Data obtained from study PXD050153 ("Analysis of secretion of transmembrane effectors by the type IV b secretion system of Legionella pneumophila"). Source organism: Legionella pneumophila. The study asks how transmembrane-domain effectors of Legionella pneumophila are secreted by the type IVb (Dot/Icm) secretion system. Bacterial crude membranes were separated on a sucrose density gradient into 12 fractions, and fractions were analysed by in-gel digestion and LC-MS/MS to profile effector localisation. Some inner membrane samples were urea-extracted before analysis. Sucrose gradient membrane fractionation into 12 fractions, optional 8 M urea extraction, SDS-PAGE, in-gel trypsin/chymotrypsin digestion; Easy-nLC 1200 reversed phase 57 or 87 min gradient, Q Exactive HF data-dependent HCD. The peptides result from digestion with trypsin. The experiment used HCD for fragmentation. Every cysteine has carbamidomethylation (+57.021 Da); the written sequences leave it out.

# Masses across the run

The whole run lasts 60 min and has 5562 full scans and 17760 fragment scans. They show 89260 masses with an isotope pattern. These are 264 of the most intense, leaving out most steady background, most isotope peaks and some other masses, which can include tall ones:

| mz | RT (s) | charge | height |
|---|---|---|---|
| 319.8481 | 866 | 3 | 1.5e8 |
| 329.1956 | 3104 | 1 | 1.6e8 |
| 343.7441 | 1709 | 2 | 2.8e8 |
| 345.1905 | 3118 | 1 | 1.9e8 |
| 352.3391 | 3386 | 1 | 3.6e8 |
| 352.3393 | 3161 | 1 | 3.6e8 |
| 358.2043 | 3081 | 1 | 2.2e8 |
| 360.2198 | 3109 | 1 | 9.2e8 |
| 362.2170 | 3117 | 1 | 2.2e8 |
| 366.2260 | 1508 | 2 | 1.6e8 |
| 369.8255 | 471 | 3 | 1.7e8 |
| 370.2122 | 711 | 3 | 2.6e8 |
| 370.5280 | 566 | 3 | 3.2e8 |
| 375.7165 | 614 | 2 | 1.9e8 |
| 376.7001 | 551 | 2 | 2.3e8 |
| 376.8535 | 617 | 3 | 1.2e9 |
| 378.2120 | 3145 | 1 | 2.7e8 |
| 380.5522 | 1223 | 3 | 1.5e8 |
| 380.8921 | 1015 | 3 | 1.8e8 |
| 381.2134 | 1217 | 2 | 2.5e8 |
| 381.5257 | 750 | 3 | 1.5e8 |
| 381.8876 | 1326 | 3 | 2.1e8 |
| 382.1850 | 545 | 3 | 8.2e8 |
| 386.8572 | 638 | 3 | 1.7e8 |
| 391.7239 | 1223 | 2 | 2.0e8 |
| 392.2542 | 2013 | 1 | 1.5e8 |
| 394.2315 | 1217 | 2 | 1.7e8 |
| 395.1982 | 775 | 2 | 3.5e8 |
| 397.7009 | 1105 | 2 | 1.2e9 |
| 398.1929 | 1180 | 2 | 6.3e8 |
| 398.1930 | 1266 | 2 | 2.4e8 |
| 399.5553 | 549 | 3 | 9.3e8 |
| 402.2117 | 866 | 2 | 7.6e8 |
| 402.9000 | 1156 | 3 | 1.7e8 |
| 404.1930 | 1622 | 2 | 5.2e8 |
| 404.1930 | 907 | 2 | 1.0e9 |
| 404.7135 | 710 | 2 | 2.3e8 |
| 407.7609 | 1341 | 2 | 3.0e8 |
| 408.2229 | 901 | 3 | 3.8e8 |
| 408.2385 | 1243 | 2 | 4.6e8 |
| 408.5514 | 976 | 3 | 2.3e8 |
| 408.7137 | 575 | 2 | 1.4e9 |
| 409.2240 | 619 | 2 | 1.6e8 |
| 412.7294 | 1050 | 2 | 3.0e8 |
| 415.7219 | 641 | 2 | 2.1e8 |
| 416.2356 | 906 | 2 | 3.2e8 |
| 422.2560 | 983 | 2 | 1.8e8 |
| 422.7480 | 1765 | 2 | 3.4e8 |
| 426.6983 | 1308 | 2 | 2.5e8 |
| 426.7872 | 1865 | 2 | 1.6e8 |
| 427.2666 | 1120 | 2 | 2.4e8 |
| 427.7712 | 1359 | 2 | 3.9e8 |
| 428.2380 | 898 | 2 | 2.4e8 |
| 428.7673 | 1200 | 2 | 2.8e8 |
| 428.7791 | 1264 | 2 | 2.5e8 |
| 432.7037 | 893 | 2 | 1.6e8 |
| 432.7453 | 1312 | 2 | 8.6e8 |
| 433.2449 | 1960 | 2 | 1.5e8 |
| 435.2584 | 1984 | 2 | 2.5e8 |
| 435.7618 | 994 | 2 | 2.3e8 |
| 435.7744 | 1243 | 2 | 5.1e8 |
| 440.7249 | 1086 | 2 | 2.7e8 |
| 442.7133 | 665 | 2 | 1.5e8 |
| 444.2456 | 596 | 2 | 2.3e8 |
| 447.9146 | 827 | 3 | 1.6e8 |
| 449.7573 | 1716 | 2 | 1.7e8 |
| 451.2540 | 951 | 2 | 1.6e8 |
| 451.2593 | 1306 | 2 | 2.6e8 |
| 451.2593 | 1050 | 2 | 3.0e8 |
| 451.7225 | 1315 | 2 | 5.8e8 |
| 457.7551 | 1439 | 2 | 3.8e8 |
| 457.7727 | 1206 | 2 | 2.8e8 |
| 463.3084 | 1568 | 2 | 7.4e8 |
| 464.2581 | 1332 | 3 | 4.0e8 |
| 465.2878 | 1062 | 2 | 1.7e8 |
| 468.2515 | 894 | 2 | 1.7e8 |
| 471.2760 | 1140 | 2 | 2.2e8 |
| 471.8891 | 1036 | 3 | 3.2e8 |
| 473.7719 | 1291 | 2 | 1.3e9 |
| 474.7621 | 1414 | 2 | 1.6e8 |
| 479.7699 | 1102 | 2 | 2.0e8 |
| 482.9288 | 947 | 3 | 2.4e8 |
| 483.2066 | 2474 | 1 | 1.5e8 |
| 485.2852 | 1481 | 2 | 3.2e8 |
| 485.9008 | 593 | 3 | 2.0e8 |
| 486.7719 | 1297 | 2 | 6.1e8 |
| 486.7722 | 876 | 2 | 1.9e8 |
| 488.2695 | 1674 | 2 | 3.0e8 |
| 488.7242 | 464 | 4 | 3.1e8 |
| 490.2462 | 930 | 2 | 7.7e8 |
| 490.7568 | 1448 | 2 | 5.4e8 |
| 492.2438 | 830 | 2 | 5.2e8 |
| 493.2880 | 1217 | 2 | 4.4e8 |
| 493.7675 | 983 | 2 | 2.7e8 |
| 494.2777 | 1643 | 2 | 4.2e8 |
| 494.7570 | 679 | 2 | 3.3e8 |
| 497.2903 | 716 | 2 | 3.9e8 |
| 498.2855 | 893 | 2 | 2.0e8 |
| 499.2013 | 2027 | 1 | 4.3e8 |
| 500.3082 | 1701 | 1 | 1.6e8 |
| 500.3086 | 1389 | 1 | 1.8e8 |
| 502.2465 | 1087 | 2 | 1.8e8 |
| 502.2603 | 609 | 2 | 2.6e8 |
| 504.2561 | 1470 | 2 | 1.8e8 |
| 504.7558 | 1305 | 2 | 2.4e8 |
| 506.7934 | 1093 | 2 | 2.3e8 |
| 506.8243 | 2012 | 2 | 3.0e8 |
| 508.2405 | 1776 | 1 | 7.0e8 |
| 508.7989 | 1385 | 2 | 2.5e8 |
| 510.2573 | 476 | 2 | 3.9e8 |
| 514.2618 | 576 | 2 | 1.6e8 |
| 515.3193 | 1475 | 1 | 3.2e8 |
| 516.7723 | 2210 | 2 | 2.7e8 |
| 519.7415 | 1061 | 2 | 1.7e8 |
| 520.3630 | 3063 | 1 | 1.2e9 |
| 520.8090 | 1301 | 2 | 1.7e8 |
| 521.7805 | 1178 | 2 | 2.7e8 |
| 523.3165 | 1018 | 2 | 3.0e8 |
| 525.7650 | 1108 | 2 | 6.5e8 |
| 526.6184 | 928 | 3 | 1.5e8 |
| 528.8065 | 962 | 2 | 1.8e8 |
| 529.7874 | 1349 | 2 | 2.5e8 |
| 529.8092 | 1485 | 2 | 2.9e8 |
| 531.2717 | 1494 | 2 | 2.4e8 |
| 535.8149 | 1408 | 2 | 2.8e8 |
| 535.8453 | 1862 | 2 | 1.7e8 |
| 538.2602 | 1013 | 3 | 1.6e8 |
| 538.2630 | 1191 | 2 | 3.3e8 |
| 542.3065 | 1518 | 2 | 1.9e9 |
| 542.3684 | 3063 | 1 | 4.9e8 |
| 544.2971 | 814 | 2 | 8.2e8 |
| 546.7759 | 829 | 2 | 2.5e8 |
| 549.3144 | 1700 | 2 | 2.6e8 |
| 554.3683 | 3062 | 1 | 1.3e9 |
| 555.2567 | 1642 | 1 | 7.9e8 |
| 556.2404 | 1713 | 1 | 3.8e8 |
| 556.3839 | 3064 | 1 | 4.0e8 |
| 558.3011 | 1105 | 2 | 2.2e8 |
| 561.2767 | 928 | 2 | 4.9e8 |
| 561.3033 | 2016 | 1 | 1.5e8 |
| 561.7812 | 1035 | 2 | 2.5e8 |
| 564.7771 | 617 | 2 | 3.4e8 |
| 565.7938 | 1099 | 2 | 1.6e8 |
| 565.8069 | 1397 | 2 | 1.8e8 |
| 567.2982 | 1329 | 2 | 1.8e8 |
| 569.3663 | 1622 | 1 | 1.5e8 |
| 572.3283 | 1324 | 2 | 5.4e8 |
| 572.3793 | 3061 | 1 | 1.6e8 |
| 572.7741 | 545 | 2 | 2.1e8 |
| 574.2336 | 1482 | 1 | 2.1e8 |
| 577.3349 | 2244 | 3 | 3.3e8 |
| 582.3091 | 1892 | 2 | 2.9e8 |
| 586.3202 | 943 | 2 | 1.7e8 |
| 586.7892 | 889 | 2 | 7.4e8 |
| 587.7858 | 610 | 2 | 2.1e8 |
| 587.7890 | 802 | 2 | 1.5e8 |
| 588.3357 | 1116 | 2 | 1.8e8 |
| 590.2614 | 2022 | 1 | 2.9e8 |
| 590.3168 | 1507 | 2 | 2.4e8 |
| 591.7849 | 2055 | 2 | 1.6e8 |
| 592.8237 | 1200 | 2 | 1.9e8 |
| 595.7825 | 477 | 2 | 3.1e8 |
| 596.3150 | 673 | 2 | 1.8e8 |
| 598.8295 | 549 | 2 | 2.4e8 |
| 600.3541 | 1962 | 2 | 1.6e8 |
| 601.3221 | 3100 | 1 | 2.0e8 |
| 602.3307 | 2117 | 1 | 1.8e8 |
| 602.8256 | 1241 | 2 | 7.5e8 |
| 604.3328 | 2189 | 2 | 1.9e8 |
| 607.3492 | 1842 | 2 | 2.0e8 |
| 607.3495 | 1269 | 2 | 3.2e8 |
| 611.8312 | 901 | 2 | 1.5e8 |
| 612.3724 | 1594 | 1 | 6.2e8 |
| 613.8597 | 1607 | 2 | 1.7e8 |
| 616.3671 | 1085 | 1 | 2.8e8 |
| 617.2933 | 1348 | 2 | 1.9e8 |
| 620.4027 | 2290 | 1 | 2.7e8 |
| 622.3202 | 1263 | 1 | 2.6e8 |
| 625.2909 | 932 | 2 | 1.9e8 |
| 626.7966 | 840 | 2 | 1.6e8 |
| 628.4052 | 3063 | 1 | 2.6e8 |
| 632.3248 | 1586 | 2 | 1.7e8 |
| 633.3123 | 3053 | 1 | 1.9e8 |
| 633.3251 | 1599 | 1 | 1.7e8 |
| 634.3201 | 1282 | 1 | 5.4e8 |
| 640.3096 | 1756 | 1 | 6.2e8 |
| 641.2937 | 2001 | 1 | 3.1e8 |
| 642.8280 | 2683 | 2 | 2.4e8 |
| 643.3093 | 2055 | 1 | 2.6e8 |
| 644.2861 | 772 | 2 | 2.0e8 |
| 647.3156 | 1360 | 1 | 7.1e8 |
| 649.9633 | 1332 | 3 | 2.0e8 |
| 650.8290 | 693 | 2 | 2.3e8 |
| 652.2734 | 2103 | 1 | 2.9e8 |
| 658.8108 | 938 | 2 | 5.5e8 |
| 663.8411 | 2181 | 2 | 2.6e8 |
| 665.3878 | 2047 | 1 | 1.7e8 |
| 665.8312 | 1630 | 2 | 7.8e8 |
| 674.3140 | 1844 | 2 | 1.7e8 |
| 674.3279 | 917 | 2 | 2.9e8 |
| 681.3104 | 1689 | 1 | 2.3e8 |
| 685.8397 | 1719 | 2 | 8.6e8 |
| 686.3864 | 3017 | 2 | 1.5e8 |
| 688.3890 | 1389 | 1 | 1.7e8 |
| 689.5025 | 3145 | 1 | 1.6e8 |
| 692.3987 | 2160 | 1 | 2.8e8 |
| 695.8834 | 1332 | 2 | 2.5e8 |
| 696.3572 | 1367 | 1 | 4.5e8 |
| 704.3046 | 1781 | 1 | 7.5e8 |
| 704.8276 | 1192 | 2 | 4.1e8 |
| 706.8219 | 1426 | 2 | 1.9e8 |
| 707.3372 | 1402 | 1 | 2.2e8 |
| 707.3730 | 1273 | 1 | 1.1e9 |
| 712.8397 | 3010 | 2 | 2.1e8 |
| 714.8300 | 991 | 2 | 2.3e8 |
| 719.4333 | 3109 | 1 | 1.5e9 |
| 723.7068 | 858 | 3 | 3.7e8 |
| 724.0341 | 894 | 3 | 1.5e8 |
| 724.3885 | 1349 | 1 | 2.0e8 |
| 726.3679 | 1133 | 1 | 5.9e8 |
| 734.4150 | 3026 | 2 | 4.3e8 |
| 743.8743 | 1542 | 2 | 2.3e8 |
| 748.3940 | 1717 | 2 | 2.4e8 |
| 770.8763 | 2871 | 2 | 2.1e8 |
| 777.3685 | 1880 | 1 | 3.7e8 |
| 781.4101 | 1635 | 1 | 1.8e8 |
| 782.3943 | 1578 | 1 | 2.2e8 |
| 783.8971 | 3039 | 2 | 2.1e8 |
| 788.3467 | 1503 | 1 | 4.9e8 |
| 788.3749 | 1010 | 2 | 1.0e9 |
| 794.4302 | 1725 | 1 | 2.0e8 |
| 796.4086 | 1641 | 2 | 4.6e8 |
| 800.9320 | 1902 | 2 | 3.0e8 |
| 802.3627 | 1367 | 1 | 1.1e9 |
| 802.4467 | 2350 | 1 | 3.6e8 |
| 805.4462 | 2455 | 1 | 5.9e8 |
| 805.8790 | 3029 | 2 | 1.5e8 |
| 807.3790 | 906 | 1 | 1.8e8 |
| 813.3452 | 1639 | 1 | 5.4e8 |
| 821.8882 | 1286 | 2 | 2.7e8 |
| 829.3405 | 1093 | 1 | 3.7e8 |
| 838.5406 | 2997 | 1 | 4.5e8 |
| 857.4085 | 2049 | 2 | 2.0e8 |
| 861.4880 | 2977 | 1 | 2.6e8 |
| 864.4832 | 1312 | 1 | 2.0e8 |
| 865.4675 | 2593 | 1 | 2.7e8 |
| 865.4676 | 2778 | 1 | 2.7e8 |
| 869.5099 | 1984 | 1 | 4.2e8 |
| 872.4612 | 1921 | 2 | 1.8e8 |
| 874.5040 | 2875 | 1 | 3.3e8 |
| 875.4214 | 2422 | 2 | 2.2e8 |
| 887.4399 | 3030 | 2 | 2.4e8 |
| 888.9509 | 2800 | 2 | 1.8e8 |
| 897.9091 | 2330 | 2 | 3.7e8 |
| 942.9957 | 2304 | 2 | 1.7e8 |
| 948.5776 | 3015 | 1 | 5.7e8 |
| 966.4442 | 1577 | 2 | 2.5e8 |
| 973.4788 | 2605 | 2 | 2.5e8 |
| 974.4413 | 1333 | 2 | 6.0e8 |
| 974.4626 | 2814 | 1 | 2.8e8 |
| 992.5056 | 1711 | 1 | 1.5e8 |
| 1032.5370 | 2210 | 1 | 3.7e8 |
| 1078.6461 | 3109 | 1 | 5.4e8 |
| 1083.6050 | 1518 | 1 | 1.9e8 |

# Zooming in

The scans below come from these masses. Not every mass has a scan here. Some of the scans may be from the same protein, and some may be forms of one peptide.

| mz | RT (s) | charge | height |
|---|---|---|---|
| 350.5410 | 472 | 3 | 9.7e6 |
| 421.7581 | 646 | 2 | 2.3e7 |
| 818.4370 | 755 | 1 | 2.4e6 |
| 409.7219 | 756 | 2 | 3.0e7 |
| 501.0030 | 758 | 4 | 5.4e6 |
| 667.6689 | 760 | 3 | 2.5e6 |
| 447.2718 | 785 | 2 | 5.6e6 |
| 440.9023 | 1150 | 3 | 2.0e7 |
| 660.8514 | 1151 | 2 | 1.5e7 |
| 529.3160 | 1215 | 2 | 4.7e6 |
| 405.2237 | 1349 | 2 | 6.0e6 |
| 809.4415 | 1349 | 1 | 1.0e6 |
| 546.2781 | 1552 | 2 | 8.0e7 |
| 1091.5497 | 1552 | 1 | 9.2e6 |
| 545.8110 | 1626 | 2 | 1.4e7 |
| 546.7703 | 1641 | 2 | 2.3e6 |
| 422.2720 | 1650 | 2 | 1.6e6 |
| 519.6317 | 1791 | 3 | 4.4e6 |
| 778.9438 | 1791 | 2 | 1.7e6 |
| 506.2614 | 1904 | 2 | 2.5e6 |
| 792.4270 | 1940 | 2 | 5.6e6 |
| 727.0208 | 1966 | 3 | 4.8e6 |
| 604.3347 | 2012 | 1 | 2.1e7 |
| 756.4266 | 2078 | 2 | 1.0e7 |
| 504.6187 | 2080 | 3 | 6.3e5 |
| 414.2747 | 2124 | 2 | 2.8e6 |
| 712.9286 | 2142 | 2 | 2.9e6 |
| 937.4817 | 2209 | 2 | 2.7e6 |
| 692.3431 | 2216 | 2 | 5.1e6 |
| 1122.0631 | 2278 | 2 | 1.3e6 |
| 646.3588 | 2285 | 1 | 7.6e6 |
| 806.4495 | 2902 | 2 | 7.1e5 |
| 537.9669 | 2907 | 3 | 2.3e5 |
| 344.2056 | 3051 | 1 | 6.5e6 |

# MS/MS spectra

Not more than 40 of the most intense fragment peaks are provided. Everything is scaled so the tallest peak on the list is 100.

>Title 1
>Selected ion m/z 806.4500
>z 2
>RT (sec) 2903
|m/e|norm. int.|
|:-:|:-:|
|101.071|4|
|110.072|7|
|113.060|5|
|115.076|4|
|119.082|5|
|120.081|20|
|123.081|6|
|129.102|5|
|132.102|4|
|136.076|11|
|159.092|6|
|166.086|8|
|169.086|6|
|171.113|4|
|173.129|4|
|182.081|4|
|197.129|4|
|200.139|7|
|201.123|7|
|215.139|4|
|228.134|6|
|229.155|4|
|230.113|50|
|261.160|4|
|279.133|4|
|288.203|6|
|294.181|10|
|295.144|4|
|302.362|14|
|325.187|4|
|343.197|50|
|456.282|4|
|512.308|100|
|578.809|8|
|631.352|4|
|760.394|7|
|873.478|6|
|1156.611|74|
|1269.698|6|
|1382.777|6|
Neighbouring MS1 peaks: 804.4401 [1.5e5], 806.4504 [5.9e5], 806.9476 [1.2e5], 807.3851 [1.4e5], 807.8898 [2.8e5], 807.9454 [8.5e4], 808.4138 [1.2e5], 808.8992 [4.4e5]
Leading candidate: TQLLPWIEQISQR (prob. 0.99)
Protein: GTPase Era (era, A0AAN5T060)
What each peak is: 101.071 is imm Q | 159.092 is imm W | 173.129 is internal IS-CO | 201.123 is internal IS | 230.113 is b2 | 325.187 is b3-H2O | 343.197 is b3 | 456.282 is b4 | 578.809 is y9²⁺ | 631.352 is y5 | 760.394 is y6 | 873.478 is y7 | 1156.611 is y9 | 1269.698 is y10 | 1382.777 is y11

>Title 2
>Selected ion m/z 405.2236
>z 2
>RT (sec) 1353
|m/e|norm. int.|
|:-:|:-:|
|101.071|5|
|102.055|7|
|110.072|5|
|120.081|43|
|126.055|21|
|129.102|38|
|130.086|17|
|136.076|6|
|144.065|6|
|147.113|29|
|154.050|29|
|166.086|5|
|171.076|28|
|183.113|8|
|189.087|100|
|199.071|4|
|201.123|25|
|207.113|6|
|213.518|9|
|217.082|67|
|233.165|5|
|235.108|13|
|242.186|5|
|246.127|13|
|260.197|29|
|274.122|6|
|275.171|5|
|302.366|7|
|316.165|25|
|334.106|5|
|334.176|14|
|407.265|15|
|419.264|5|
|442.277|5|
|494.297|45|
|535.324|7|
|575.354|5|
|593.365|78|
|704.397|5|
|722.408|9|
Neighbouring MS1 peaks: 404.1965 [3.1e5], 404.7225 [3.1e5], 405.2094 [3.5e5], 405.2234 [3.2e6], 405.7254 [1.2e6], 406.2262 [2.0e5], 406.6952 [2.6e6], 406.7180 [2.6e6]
Leading candidate: SEVSFLK (prob. 0.98)
Protein: Alpha/beta fold hydrolase (JBJ86_10835, A0AAN5T166)
What each peak is: 102.055 is imm E | 120.081 is imm F | 129.102 is y1-H2O | 130.086 is y1-NH3 | 147.113 is y1 | 189.087 is a2 | 199.071 is b2-H2O | 207.113 is internal SF-CO | 217.082 is b2 | 235.108 is internal SF | 242.186 is y2-H2O | 260.197 is y2 | 316.165 is internal VSF-H2O | 334.176 is internal VSF | 407.265 is y3 | 494.297 is y4 | 575.354 is y5-H2O | 593.365 is y5 | 704.397 is y6-H2O | 722.408 is y6

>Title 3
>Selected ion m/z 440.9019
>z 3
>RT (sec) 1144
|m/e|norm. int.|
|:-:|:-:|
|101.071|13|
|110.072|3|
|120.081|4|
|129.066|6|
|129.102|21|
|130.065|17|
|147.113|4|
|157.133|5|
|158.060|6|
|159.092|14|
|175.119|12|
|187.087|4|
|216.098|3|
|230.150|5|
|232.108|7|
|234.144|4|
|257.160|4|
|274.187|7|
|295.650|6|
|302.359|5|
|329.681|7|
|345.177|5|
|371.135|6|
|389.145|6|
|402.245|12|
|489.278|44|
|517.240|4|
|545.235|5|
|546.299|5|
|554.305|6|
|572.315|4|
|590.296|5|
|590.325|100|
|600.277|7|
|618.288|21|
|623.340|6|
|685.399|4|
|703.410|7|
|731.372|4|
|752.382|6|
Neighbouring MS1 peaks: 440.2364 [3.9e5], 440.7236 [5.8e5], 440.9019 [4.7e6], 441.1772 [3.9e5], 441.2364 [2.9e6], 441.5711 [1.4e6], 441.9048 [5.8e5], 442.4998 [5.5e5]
Leading candidate: TKDSWITSQVR (prob. 0.99)
Protein: BON domain-containing protein (O6C86_11120, A0AAN5T4S9)
What each peak is: 101.071 is imm Q | 159.092 is imm W | 175.119 is y1 | 216.098 is internal SQ | 230.150 is b2 | 257.160 is y2-NH3 | 274.187 is y2 | 345.177 is b3 | 371.135 is internal DSW-H2O | 389.145 is internal DSW | 402.245 is y3 | 489.278 is y4 | 517.240 is internal KDSW | 572.315 is y5-H2O | 590.296 is a5 | 590.325 is y5 | 600.277 is b5-H2O | 618.288 is b5 | 685.399 is y6-H2O | 703.410 is y6 | 731.372 is b6

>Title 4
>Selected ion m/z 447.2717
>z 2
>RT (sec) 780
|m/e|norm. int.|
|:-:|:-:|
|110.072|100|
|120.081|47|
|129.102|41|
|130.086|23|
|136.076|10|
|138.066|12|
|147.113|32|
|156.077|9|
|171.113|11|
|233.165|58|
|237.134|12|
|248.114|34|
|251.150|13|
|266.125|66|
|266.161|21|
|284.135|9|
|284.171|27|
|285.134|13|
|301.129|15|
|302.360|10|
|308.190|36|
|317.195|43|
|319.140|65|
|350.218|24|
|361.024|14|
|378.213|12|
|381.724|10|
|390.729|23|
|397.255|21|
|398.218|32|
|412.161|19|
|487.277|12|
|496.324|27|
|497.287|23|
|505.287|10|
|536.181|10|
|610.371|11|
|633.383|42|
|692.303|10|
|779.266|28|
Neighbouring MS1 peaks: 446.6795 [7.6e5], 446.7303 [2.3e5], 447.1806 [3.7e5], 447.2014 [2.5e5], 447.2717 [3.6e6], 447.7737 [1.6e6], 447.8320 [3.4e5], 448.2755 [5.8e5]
Leading candidate: LFHVIHK (prob. 0.99)
Protein: BON domain-containing protein (O6C86_11120, A0AAN5T4S9)
What each peak is: 110.072 is imm H | 120.081 is imm F | 129.102 is y1-H2O | 130.086 is y1-NH3 | 147.113 is y1 | 233.165 is a2 | 237.134 is internal HV | 251.150 is internal IH | 266.161 is y2-H2O | 284.171 is y2 | 285.134 is internal FH | 317.195 is y5²⁺ | 350.218 is internal HVI | 390.729 is y6²⁺ | 397.255 is y3 | 398.218 is b3 | 487.277 is internal HVIH | 496.324 is y4 | 497.287 is b4 | 610.371 is b5 | 633.383 is y5

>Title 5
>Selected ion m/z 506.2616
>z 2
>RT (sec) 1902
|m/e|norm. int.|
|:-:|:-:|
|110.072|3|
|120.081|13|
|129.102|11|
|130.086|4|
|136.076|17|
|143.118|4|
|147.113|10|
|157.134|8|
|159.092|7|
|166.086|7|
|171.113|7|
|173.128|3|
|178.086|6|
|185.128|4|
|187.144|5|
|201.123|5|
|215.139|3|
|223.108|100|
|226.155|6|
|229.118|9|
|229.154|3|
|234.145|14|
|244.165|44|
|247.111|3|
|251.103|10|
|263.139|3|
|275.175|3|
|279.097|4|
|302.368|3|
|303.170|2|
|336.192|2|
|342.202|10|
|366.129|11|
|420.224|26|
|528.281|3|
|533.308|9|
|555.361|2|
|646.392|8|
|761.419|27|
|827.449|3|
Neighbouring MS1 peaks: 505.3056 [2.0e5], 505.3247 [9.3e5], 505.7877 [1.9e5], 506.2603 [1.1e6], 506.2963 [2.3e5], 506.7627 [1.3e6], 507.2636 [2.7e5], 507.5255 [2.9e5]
Leading candidate: SYDLIWSK (prob. 0.99)
Protein: Alpha/beta fold hydrolase (JBJ86_10835, A0AAN5T166)
What each peak is: 129.102 is y1-H2O | 130.086 is y1-NH3 | 136.076 is imm Y | 147.113 is y1 | 159.092 is imm W | 201.123 is internal DL-CO | 223.108 is a2 | 229.118 is internal DL | 234.145 is y2 | 251.103 is b2 | 279.097 is internal YD | 342.202 is internal DLI | 366.129 is b3 | 420.224 is y3 | 528.281 is internal DLIW | 533.308 is y4 | 646.392 is y5 | 761.419 is y6

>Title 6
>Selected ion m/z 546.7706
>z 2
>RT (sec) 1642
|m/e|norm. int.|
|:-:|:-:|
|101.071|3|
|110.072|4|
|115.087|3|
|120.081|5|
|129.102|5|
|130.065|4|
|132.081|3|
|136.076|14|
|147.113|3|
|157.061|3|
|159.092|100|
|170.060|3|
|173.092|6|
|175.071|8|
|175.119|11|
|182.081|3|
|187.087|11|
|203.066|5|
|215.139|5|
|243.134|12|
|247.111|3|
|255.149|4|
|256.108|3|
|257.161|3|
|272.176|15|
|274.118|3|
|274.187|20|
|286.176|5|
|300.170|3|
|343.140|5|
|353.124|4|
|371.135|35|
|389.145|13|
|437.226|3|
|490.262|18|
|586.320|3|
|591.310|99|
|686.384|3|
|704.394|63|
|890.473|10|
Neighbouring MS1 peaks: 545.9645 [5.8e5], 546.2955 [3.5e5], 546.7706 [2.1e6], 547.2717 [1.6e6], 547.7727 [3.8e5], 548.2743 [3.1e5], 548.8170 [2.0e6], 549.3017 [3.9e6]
Leading candidate: DSWITSQ(deam)VR (prob. 0.98)
Protein: BON domain-containing protein (O6C86_11120, A0AAN5T4S9)
What each peak is: 159.092 is imm W | 175.071 is a2 | 175.119 is y1 | 203.066 is b2 | 215.139 is internal IT | 256.108 is internal SW-H2O | 257.161 is y2-NH3 | 272.176 is internal WI-CO | 274.118 is internal SW | 274.187 is y2 | 300.170 is internal WI | 371.135 is b3-H2O | 389.145 is b3 | 437.226 is y7-NH3²⁺ | 490.262 is y4 | 591.310 is y5 | 686.384 is y6-H2O | 704.394 is y6 | 890.473 is y7

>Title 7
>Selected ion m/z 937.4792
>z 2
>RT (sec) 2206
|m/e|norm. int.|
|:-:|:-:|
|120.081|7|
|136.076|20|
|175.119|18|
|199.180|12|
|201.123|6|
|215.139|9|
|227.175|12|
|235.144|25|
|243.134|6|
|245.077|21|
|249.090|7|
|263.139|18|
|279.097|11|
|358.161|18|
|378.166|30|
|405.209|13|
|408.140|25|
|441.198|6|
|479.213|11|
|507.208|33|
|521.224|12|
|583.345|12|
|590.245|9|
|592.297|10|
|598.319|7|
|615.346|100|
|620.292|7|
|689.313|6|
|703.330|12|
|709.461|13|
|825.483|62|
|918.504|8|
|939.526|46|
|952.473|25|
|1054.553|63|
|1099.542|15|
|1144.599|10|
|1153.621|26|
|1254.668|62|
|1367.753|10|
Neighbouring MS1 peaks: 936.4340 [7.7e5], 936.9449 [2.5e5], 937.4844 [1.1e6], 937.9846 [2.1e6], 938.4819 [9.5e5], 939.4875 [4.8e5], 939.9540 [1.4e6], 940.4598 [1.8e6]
Leading candidate: VYDEITVDNPIPLTQ(deam)R (prob. 0.98)
Protein: BON domain-containing protein (O6C86_11120, A0AAN5T4S9)
What each peak is: 136.076 is imm Y | 175.119 is y1 | 201.123 is internal TV | 215.139 is internal IT | 235.144 is a2 | 243.134 is internal EI | 245.077 is internal DE | 263.139 is b2 | 279.097 is internal YD | 358.161 is internal DEI | 378.166 is b3 | 405.209 is y3 | 408.140 is internal YDE | 479.213 is a4 | 507.208 is b4 | 521.224 is internal YDEI | 592.297 is a5 | 598.319 is y5-NH3 | 615.346 is y5 | 620.292 is b5 | 703.330 is b6-H2O | 825.483 is y7 | 939.526 is y8 | 1054.553 is y9 | 1153.621 is y10 | 1254.668 is y11 | 1367.753 is y12

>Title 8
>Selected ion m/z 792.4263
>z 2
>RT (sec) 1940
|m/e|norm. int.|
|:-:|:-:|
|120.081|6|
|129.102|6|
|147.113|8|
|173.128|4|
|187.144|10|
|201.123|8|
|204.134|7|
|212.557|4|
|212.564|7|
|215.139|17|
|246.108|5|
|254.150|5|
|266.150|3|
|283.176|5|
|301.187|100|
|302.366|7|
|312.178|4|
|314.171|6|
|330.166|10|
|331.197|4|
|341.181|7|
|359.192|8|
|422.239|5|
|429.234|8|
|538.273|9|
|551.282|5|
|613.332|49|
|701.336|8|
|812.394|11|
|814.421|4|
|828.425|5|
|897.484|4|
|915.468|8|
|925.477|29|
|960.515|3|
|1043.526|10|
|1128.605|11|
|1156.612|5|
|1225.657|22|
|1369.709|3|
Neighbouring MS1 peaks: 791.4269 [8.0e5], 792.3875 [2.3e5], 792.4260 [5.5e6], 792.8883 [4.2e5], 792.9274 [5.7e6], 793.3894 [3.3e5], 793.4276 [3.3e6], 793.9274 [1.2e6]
Leading candidate: ITGSPPAGVENFIPGK (prob. 0.90)
Protein: Alpha/beta fold hydrolase (JBJ86_10835, A0AAN5T166)
What each peak is: 120.081 is imm F | 129.102 is y1-H2O | 147.113 is y1 | 187.144 is a2 | 204.134 is y2 | 215.139 is b2 | 246.108 is internal TGS | 254.150 is b3-H2O | 266.150 is internal PPA | 283.176 is y3-H2O | 301.187 is y3 | 331.197 is a4 | 341.181 is b4-H2O | 359.192 is b4 | 422.239 is internal PPAGV | 551.282 is internal PPAGVE | 613.332 is y12²⁺ | 960.515 is y9 | 1128.605 is y11 | 1225.657 is y12 | 1369.709 is y14

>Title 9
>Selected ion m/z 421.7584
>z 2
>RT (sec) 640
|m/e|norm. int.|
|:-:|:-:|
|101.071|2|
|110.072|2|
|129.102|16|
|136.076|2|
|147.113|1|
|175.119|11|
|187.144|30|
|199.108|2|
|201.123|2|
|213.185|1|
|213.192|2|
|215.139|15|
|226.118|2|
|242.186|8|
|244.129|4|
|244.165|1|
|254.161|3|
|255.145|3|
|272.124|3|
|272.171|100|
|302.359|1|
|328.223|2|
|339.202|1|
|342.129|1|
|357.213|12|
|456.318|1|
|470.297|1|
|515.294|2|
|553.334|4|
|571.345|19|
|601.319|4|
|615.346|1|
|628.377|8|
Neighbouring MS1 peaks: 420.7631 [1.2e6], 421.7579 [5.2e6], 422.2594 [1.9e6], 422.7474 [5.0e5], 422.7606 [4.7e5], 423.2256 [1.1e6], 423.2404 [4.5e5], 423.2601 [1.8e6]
Leading candidate: TIIKDPR (prob. 0.98)
Protein: BON domain-containing protein (O6C86_11120, A0AAN5T4S9)
What each peak is: 175.119 is y1 | 187.144 is a2 | 215.139 is b2 | 242.186 is internal IK | 244.129 is internal KD | 254.161 is y2-H2O | 255.145 is y2-NH3 | 272.171 is y2 | 328.223 is b3 | 357.213 is internal IKD | 456.318 is b4 | 470.297 is internal IIKD | 515.294 is y4 | 553.334 is b5-H2O | 571.345 is b5 | 628.377 is y5

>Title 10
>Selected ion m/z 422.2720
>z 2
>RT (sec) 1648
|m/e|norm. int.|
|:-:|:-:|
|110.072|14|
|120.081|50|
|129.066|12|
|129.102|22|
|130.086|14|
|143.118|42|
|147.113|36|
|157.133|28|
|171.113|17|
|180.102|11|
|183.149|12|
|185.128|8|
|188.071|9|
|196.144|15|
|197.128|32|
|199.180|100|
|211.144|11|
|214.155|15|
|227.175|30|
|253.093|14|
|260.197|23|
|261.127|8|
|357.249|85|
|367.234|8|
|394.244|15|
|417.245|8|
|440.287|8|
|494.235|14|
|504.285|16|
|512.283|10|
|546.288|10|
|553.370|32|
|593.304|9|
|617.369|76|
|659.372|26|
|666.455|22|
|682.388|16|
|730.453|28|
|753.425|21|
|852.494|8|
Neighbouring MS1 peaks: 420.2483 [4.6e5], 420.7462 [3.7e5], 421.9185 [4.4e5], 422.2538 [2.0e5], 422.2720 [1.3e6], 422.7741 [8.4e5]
Leading candidate: LLLM(ox)PIK (prob. 0.99)
Protein: Sterol desaturase family protein (C3928_10740, A0A133WX57)
What each peak is: 129.102 is y1-H2O | 130.086 is y1-NH3 | 147.113 is y1 | 183.149 is internal PI-CO | 199.180 is a2 | 211.144 is internal PI | 227.175 is b2 | 260.197 is y2 | 261.127 is internal LM(ox) | 357.249 is y3 | 440.287 is y4-CH4SO | 504.285 is y4 | 553.370 is y5-CH4SO | 617.369 is y5 | 666.455 is y6-CH4SO | 730.453 is y6

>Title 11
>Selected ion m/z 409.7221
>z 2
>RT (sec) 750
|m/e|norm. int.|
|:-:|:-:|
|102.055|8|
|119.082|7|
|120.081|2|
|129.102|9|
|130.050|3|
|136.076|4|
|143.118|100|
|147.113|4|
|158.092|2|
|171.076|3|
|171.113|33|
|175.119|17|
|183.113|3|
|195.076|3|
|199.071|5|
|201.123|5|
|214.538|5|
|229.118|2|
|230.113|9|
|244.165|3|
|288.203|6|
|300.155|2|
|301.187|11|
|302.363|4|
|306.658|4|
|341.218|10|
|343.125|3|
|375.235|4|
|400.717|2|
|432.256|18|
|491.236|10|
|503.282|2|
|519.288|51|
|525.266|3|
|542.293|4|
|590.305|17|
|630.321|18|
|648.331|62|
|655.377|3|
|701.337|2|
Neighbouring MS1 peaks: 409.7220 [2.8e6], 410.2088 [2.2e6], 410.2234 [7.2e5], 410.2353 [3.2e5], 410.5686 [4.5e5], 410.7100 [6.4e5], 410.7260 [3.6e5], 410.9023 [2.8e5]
Leading candidate: GLESGSIR (prob. 0.99)
Protein: BON domain-containing protein (O6C86_11120, A0AAN5T4S9)
What each peak is: 102.055 is imm E | 143.118 is a2 | 158.092 is y1-NH3 | 171.113 is b2 | 175.119 is y1 | 183.113 is internal SI-H2O | 201.123 is internal SI | 288.203 is y2 | 300.155 is b3 | 375.235 is y3 | 400.717 is precursor-H2O²⁺ | 432.256 is y4 | 519.288 is y5 | 630.321 is y6-H2O | 648.331 is y6

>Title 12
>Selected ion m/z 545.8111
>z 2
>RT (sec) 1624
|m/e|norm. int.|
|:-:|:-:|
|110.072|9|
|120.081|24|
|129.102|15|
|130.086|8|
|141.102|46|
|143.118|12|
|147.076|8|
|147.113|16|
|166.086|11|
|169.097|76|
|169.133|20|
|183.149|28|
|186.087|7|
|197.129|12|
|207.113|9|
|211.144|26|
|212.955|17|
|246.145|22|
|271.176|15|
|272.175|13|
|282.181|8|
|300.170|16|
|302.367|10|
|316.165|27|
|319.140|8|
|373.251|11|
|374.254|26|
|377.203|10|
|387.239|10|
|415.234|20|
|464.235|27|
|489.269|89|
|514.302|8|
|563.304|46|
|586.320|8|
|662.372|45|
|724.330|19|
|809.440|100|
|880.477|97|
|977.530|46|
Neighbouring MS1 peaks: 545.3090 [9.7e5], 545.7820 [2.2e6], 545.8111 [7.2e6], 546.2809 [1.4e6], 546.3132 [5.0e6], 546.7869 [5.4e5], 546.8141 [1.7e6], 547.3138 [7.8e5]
Leading candidate: IPAFVVSTEK (prob. 0.99)
Protein: Alpha/beta fold hydrolase (JBJ86_10835, A0AAN5T166)
What each peak is: 120.081 is imm F | 129.102 is y1-H2O | 130.086 is y1-NH3 | 141.102 is internal PA-CO | 147.113 is y1 | 169.097 is internal PA | 183.149 is a2 | 211.144 is b2 | 282.181 is b3 | 316.165 is internal PAF | 377.203 is y3 | 415.234 is internal PAFV | 464.235 is y4 | 489.269 is y9²⁺ | 514.302 is internal PAFVV | 563.304 is y5 | 662.372 is y6 | 809.440 is y7 | 880.477 is y8 | 977.530 is y9

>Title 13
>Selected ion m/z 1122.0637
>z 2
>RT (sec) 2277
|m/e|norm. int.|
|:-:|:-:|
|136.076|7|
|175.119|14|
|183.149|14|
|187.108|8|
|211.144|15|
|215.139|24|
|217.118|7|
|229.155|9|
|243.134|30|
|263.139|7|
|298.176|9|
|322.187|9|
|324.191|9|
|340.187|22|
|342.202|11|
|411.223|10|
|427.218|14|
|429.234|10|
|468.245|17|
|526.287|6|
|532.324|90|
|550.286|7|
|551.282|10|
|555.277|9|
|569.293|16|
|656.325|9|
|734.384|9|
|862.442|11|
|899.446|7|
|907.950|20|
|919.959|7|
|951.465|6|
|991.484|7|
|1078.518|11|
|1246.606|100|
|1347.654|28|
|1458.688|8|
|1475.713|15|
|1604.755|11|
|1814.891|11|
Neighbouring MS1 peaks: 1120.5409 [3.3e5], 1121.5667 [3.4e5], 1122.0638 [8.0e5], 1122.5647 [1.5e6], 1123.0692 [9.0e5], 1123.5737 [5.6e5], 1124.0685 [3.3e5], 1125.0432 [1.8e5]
Leading candidate: EIVSPLEQTPASEQSDPIFR (prob. 0.99)
Protein: Alpha/beta fold hydrolase (JBJ86_10835, A0AAN5T166)
What each peak is: 175.119 is y1 | 183.149 is internal PL-CO | 187.108 is internal VS | 211.144 is internal PL | 215.139 is a2 | 243.134 is b2 | 298.176 is internal SPL | 322.187 is y2 | 324.191 is b3-H2O | 340.187 is internal PLE | 342.202 is b3 | 411.223 is b4-H2O | 427.218 is internal SPLE | 429.234 is b4 | 468.245 is internal PLEQ | 526.287 is b5 | 532.324 is y4 | 569.293 is internal PLEQT | 734.384 is y6 | 862.442 is y7 | 907.950 is y16²⁺ | 951.465 is y17²⁺ | 991.484 is y8 | 1078.518 is y9 | 1246.606 is y11 | 1347.654 is y12 | 1458.688 is y13-NH3 | 1475.713 is y13 | 1604.755 is y14 | 1814.891 is y16

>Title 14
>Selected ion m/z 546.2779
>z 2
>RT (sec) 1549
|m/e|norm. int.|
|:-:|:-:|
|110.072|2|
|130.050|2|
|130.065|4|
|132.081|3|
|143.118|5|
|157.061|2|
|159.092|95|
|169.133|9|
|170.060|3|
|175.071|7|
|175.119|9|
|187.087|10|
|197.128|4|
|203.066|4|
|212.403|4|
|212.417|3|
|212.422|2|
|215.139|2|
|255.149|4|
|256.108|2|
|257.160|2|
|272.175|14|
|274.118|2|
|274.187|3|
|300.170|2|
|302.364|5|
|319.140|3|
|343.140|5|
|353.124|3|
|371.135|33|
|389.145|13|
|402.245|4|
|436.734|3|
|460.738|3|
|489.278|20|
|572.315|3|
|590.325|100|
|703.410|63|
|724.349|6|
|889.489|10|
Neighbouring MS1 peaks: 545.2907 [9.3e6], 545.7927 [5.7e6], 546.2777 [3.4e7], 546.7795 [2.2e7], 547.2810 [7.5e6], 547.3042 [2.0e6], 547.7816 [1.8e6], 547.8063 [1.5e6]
Compared with scan 6, this peptide measures about 0.99 Da lighter. Recurring here: that scan's b2, b3, y1 and y2. Shifted by that mass: scan 6's y4 to 489.278, y5 to 590.325, y6 to 703.410, y7 to 889.489.
Leading candidate: DSWITSQVR (prob. 0.99)
Protein: BON domain-containing protein (O6C86_11120, A0AAN5T4S9)
What each peak is: 159.092 is imm W | 175.071 is a2 | 175.119 is y1 | 197.128 is internal IT-H2O | 203.066 is b2 | 215.139 is internal IT | 256.108 is internal SW-H2O | 257.160 is y2-NH3 | 272.175 is internal WI-CO | 274.118 is internal SW | 274.187 is y2 | 300.170 is internal WI | 371.135 is b3-H2O | 389.145 is b3 | 402.245 is y3 | 436.734 is y7-NH3²⁺ | 489.278 is y4 | 572.315 is y5-H2O | 590.325 is y5 | 703.410 is y6 | 889.489 is y7

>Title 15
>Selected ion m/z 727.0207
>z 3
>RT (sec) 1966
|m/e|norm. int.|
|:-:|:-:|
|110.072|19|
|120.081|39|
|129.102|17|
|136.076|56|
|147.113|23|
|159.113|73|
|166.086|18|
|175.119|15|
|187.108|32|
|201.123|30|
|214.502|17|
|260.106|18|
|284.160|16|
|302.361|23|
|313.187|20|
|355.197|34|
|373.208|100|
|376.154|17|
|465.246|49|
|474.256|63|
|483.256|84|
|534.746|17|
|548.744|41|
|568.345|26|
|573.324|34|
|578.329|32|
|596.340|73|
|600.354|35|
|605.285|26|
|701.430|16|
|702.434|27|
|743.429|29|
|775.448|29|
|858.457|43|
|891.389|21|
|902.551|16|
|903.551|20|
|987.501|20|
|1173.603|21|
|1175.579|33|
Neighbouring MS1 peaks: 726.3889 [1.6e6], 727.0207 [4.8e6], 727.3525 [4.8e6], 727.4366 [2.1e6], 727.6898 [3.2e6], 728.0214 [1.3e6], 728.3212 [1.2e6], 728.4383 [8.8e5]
Leading candidate: no reliable match

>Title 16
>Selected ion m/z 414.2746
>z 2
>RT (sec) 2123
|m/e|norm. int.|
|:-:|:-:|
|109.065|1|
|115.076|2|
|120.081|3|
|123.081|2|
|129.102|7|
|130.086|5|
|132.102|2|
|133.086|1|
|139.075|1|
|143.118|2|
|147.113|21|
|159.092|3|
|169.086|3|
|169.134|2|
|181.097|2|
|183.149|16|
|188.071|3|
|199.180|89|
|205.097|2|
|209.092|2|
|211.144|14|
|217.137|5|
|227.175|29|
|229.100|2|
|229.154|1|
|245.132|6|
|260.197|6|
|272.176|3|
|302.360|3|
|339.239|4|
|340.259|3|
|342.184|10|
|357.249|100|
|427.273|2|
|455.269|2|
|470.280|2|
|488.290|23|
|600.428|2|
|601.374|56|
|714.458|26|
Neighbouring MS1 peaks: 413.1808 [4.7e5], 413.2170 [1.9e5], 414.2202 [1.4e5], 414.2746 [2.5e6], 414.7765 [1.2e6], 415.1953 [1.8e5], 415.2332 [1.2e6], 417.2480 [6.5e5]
Relative to scan 10, the neutral mass is about 15.99 Da lighter. The peaks in common include that scan's b2, y1, y2 and y3. Shifted by that mass: scan 10's y4 to 488.290, y5 to 601.374, y6 to 714.458.
Leading candidate: LLLMPIK (prob. 0.99)
Protein: Sterol desaturase family protein (C3928_10740, A0A133WX57)
What each peak is: 129.102 is y1-H2O | 130.086 is y1-NH3 | 147.113 is y1 | 183.149 is internal PI-CO | 199.180 is a2 | 211.144 is internal PI | 217.137 is internal LM-CO | 227.175 is b2 | 229.100 is internal MP | 245.132 is internal LM | 260.197 is y2 | 339.239 is y3-H2O | 340.259 is b3 | 342.184 is internal LMP | 357.249 is y3 | 455.269 is internal LLMP | 470.280 is y4-H2O | 488.290 is y4 | 601.374 is y5 | 714.458 is y6

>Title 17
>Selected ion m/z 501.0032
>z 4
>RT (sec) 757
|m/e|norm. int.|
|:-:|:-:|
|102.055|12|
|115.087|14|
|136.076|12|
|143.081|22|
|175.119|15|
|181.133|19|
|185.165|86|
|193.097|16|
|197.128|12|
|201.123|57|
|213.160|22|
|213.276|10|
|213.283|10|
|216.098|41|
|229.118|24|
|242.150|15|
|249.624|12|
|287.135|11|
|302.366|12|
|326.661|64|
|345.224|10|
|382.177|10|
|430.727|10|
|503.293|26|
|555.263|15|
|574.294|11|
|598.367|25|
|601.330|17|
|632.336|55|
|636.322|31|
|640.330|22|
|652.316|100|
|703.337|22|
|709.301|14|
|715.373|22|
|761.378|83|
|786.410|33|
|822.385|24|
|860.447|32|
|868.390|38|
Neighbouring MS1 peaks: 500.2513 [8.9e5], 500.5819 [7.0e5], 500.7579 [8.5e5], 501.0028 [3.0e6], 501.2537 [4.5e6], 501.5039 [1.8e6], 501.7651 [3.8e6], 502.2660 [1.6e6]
Leading candidate: VLTNGGHNAGIVSEPGHEGR (prob. 0.90)
Protein: Alpha/beta fold hydrolase (JBJ86_10835, A0AAN5T166)
What each peak is: 102.055 is imm E | 175.119 is y1 | 185.165 is a2 | 213.160 is b2 | 242.150 is internal AGI | 249.624 is y4²⁺ | 326.661 is y6²⁺ | 382.177 is y7-H2O²⁺ | 555.263 is y5 | 652.316 is y6 | 868.390 is y8

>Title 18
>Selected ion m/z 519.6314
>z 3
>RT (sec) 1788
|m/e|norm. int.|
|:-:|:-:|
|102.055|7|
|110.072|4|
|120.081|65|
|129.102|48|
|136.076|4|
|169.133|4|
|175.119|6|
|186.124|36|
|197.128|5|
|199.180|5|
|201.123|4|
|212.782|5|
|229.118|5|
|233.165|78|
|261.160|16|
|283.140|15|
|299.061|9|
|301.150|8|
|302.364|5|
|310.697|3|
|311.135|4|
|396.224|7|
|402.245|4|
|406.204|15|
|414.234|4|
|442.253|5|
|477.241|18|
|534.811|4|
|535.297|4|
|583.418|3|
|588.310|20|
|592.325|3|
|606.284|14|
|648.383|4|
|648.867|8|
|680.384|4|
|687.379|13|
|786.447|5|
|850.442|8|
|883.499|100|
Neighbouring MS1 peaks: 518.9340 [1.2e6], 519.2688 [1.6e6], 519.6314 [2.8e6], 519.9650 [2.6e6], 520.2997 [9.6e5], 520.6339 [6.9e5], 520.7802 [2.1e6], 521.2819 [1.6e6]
Leading candidate: FILDGKPVVGENIR (prob. 0.99)
Protein: Alpha/beta fold hydrolase (JBJ86_10835, A0AAN5T166)
What each peak is: 102.055 is imm E | 120.081 is imm F | 169.133 is internal PV-CO | 175.119 is y1 | 186.124 is internal GK | 197.128 is internal PV | 201.123 is internal LD-CO | 229.118 is internal LD | 233.165 is a2 | 261.160 is b2 | 301.150 is internal DGK | 402.245 is y3 | 414.234 is internal LDGK | 442.253 is y8²⁺ | 534.811 is y10²⁺ | 588.310 is y5 | 592.325 is y11²⁺ | 648.867 is y12²⁺ | 687.379 is y6 | 786.447 is y7 | 883.499 is y8

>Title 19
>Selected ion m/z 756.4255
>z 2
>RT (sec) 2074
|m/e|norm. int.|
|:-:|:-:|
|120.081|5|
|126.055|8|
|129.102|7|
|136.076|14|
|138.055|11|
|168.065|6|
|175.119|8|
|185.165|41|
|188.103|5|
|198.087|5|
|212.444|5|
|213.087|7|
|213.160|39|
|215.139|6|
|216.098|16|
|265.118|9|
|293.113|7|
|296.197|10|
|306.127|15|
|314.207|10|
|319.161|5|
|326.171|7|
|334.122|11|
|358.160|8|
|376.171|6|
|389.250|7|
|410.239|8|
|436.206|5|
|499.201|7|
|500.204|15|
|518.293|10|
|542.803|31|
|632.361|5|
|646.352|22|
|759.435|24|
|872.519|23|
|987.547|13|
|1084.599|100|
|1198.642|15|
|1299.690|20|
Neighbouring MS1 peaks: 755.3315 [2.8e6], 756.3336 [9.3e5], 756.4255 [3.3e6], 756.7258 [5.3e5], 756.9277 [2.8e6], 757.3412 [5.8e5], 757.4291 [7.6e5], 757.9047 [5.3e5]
Leading candidate: VLTNPDLLQETIR (prob. 0.99)
Protein: Alpha/beta fold hydrolase (JBJ86_10835, A0AAN5T166)
What each peak is: 175.119 is y1 | 185.165 is a2 | 188.103 is internal TN-CO | 198.087 is internal TN-H2O | 213.087 is internal PD | 213.160 is b2 | 215.139 is internal LT | 216.098 is internal TN | 296.197 is b3-H2O | 314.207 is b3 | 326.171 is internal PDL | 389.250 is y3 | 410.239 is b4-H2O | 518.293 is y4 | 542.803 is y9²⁺ | 646.352 is y5 | 759.435 is y6 | 872.519 is y7 | 987.547 is y8 | 1084.599 is y9 | 1198.642 is y10 | 1299.690 is y11

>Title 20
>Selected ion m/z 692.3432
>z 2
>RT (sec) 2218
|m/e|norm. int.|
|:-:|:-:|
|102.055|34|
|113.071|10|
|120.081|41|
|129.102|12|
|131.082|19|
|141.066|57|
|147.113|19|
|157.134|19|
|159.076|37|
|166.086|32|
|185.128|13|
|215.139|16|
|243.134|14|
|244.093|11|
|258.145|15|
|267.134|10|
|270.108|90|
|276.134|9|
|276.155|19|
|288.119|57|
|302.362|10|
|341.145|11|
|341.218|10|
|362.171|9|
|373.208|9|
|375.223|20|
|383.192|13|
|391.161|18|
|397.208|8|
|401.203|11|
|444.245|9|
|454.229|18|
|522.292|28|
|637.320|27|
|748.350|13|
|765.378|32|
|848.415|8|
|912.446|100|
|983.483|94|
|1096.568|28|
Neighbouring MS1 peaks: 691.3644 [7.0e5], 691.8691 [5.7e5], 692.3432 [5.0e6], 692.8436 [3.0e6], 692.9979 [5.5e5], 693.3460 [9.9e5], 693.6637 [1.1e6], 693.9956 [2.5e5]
Leading candidate: GTELAFQDFVEK (prob. 0.99)
Protein: Alpha/beta fold hydrolase (JBJ86_10835, A0AAN5T166)
What each peak is: 102.055 is imm E | 120.081 is imm F | 129.102 is y1-H2O | 131.082 is a2 | 141.066 is b2-H2O | 147.113 is y1 | 157.134 is internal LA-CO | 159.076 is b2 | 185.128 is internal LA | 215.139 is internal EL-CO | 243.134 is internal EL | 244.093 is internal QD | 258.145 is y2-H2O | 270.108 is b3-H2O | 276.134 is internal FQ | 276.155 is y2 | 288.119 is b3 | 362.171 is internal DFV | 373.208 is a4 | 375.223 is y3 | 383.192 is y6²⁺ | 391.161 is internal FQD | 401.203 is b4 | 454.229 is b5-H2O | 522.292 is y4 | 637.320 is y5 | 748.350 is y6-NH3 | 765.378 is y6 | 912.446 is y7 | 983.483 is y8 | 1096.568 is y9

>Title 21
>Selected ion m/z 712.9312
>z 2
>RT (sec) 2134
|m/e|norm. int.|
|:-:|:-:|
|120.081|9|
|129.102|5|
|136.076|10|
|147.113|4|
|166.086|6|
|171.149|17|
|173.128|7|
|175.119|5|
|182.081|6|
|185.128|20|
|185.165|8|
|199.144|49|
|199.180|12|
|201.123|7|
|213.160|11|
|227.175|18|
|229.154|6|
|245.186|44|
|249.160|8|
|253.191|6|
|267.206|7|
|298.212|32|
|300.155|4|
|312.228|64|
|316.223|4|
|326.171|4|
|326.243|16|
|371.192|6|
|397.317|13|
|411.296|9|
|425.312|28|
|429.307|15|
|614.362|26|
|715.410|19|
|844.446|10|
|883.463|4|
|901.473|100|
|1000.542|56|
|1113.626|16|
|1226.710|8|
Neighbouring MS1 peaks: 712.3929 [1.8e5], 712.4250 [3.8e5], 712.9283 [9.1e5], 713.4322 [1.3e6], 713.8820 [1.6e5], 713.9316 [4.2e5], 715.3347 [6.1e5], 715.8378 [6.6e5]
Leading candidate: VVLLVGQ(deam)TPAASLR (prob. 0.99)
Protein: BON domain-containing protein (O6C86_11120, A0AAN5T4S9)
What each peak is: 171.149 is a2 | 173.128 is internal SL-CO | 175.119 is y1 | 185.165 is internal VL-CO | 199.144 is b2 | 199.180 is internal LL-CO | 201.123 is internal SL | 213.160 is internal VL | 227.175 is internal LL | 312.228 is b3 | 326.243 is internal VLL | 397.317 is a4 | 425.312 is b4 | 614.362 is y6 | 715.410 is y7 | 844.446 is y8 | 883.463 is y9-H2O | 901.473 is y9 | 1000.542 is y10 | 1113.626 is y11 | 1226.710 is y12

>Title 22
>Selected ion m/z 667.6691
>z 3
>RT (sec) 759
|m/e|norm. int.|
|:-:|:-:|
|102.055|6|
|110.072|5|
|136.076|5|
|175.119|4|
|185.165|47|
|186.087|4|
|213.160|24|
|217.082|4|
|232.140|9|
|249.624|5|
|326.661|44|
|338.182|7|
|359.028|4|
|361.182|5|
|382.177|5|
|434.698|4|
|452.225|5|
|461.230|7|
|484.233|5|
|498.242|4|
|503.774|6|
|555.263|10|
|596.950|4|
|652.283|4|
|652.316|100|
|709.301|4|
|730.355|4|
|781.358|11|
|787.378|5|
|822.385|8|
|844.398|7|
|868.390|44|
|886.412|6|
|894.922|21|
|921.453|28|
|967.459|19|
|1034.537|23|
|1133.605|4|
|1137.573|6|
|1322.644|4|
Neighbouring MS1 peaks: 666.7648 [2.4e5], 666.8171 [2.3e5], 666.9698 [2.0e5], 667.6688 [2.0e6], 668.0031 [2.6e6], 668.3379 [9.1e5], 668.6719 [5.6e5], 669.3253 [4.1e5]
The same neutral mass as scan 17, at another charge and at about the same time. Shared peaks include scan 17's b2, y1, y4²⁺, y5, y6, y6²⁺ and y8.
Leading candidate: VLTNGGHNAGIVSEPGHEGR (prob. 0.99)
Protein: Alpha/beta fold hydrolase (JBJ86_10835, A0AAN5T166)
What each peak is: 102.055 is imm E | 110.072 is imm H | 175.119 is y1 | 185.165 is a2 | 186.087 is internal NA | 213.160 is b2 | 217.082 is internal SE | 232.140 is y2 | 249.624 is y4²⁺ | 326.661 is y6²⁺ | 361.182 is y3 | 382.177 is y7-H2O²⁺ | 434.698 is y8²⁺ | 452.225 is b10-H2O²⁺ | 461.230 is b10²⁺ | 484.233 is y9²⁺ | 498.242 is y4 | 555.263 is y5 | 596.950 is y18³⁺ | 652.316 is y6 | 730.355 is y14²⁺ | 781.358 is y7 | 787.378 is y16²⁺ | 844.398 is y17²⁺ | 868.390 is y8 | 886.412 is y18-NH3²⁺ | 894.922 is y18²⁺ | 921.453 is b10 | 967.459 is y9 | 1034.537 is b11 | 1133.605 is b12 | 1137.573 is y11 | 1322.644 is y13

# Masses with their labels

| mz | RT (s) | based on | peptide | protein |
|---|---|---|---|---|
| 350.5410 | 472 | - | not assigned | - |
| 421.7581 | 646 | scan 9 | TIIKDPR | BON domain-containing protein (A0AAN5T4S9) |
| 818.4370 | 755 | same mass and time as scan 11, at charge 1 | GLESGSIR | BON domain-containing protein (A0AAN5T4S9) |
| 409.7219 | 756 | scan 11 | GLESGSIR | BON domain-containing protein (A0AAN5T4S9) |
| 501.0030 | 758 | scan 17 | VLTNGGHNAGIVSEPGHEGR | Alpha/beta fold hydrolase (A0AAN5T166) |
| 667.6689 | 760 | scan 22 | VLTNGGHNAGIVSEPGHEGR | Alpha/beta fold hydrolase (A0AAN5T166) |
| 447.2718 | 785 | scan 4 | LFHVIHK | BON domain-containing protein (A0AAN5T4S9) |
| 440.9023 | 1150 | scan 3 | TKDSWITSQVR | BON domain-containing protein (A0AAN5T4S9) |
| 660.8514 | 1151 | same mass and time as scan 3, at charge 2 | TKDSWITSQVR | BON domain-containing protein (A0AAN5T4S9) |
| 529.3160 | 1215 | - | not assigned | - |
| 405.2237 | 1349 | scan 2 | SEVSFLK | Alpha/beta fold hydrolase (A0AAN5T166) |
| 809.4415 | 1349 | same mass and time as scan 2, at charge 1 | SEVSFLK | Alpha/beta fold hydrolase (A0AAN5T166) |
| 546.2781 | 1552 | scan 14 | DSWITSQVR | BON domain-containing protein (A0AAN5T4S9) |
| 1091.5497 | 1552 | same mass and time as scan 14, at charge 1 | DSWITSQVR | BON domain-containing protein (A0AAN5T4S9) |
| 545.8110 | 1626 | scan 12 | IPAFVVSTEK | Alpha/beta fold hydrolase (A0AAN5T166) |
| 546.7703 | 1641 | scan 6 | DSWITSQ(deam)VR | BON domain-containing protein (A0AAN5T4S9) |
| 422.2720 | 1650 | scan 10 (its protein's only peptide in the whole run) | LLLM(ox)PIK | Sterol desaturase family protein (A0A133WX57) (rests on one peptide) |
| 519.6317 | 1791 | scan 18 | FILDGKPVVGENIR | Alpha/beta fold hydrolase (A0AAN5T166) |
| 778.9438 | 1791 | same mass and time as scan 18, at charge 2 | FILDGKPVVGENIR | Alpha/beta fold hydrolase (A0AAN5T166) |
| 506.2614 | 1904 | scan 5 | SYDLIWSK | Alpha/beta fold hydrolase (A0AAN5T166) |
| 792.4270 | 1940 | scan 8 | ITGSPPAGVENFIPGK | Alpha/beta fold hydrolase (A0AAN5T166) |
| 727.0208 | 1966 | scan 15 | not assigned | - |
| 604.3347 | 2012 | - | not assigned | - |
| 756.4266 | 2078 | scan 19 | VLTNPDLLQETIR | Alpha/beta fold hydrolase (A0AAN5T166) |
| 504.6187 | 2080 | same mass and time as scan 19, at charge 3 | VLTNPDLLQETIR | Alpha/beta fold hydrolase (A0AAN5T166) |
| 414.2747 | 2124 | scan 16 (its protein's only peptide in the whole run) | LLLMPIK | Sterol desaturase family protein (A0A133WX57) (rests on one peptide) |
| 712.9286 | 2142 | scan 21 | VVLLVGQ(deam)TPAASLR | BON domain-containing protein (A0AAN5T4S9) |
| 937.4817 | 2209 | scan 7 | VYDEITVDNPIPLTQ(deam)R | BON domain-containing protein (A0AAN5T4S9) |
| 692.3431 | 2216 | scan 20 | GTELAFQDFVEK | Alpha/beta fold hydrolase (A0AAN5T166) |
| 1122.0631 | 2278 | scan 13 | EIVSPLEQTPASEQSDPIFR | Alpha/beta fold hydrolase (A0AAN5T166) |
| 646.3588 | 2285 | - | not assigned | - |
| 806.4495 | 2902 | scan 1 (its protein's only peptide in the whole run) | TQLLPWIEQISQR | era (rests on one peptide) |
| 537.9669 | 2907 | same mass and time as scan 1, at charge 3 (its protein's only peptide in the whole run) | TQLLPWIEQISQR | era (rests on one peptide) |
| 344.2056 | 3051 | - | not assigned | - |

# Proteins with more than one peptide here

- Scans 2, 5, 8, 12, 13, 17, 18, 19, 20 and 22: 9 peptides of Alpha/beta fold hydrolase (JBJ86_10835, A0AAN5T166). These scans cover residues 43-62, 193-205, 214-241, 399-405, 428-435, 484-507 and 530-549 of its 616 residues.
- Scans 3, 4, 6, 7, 9, 11, 14 and 21: 7 peptides of BON domain-containing protein (O6C86_11120, A0AAN5T4S9). These scans cover residues 50-63, 77-90, 106-132 and 140-147 of its 190 residues.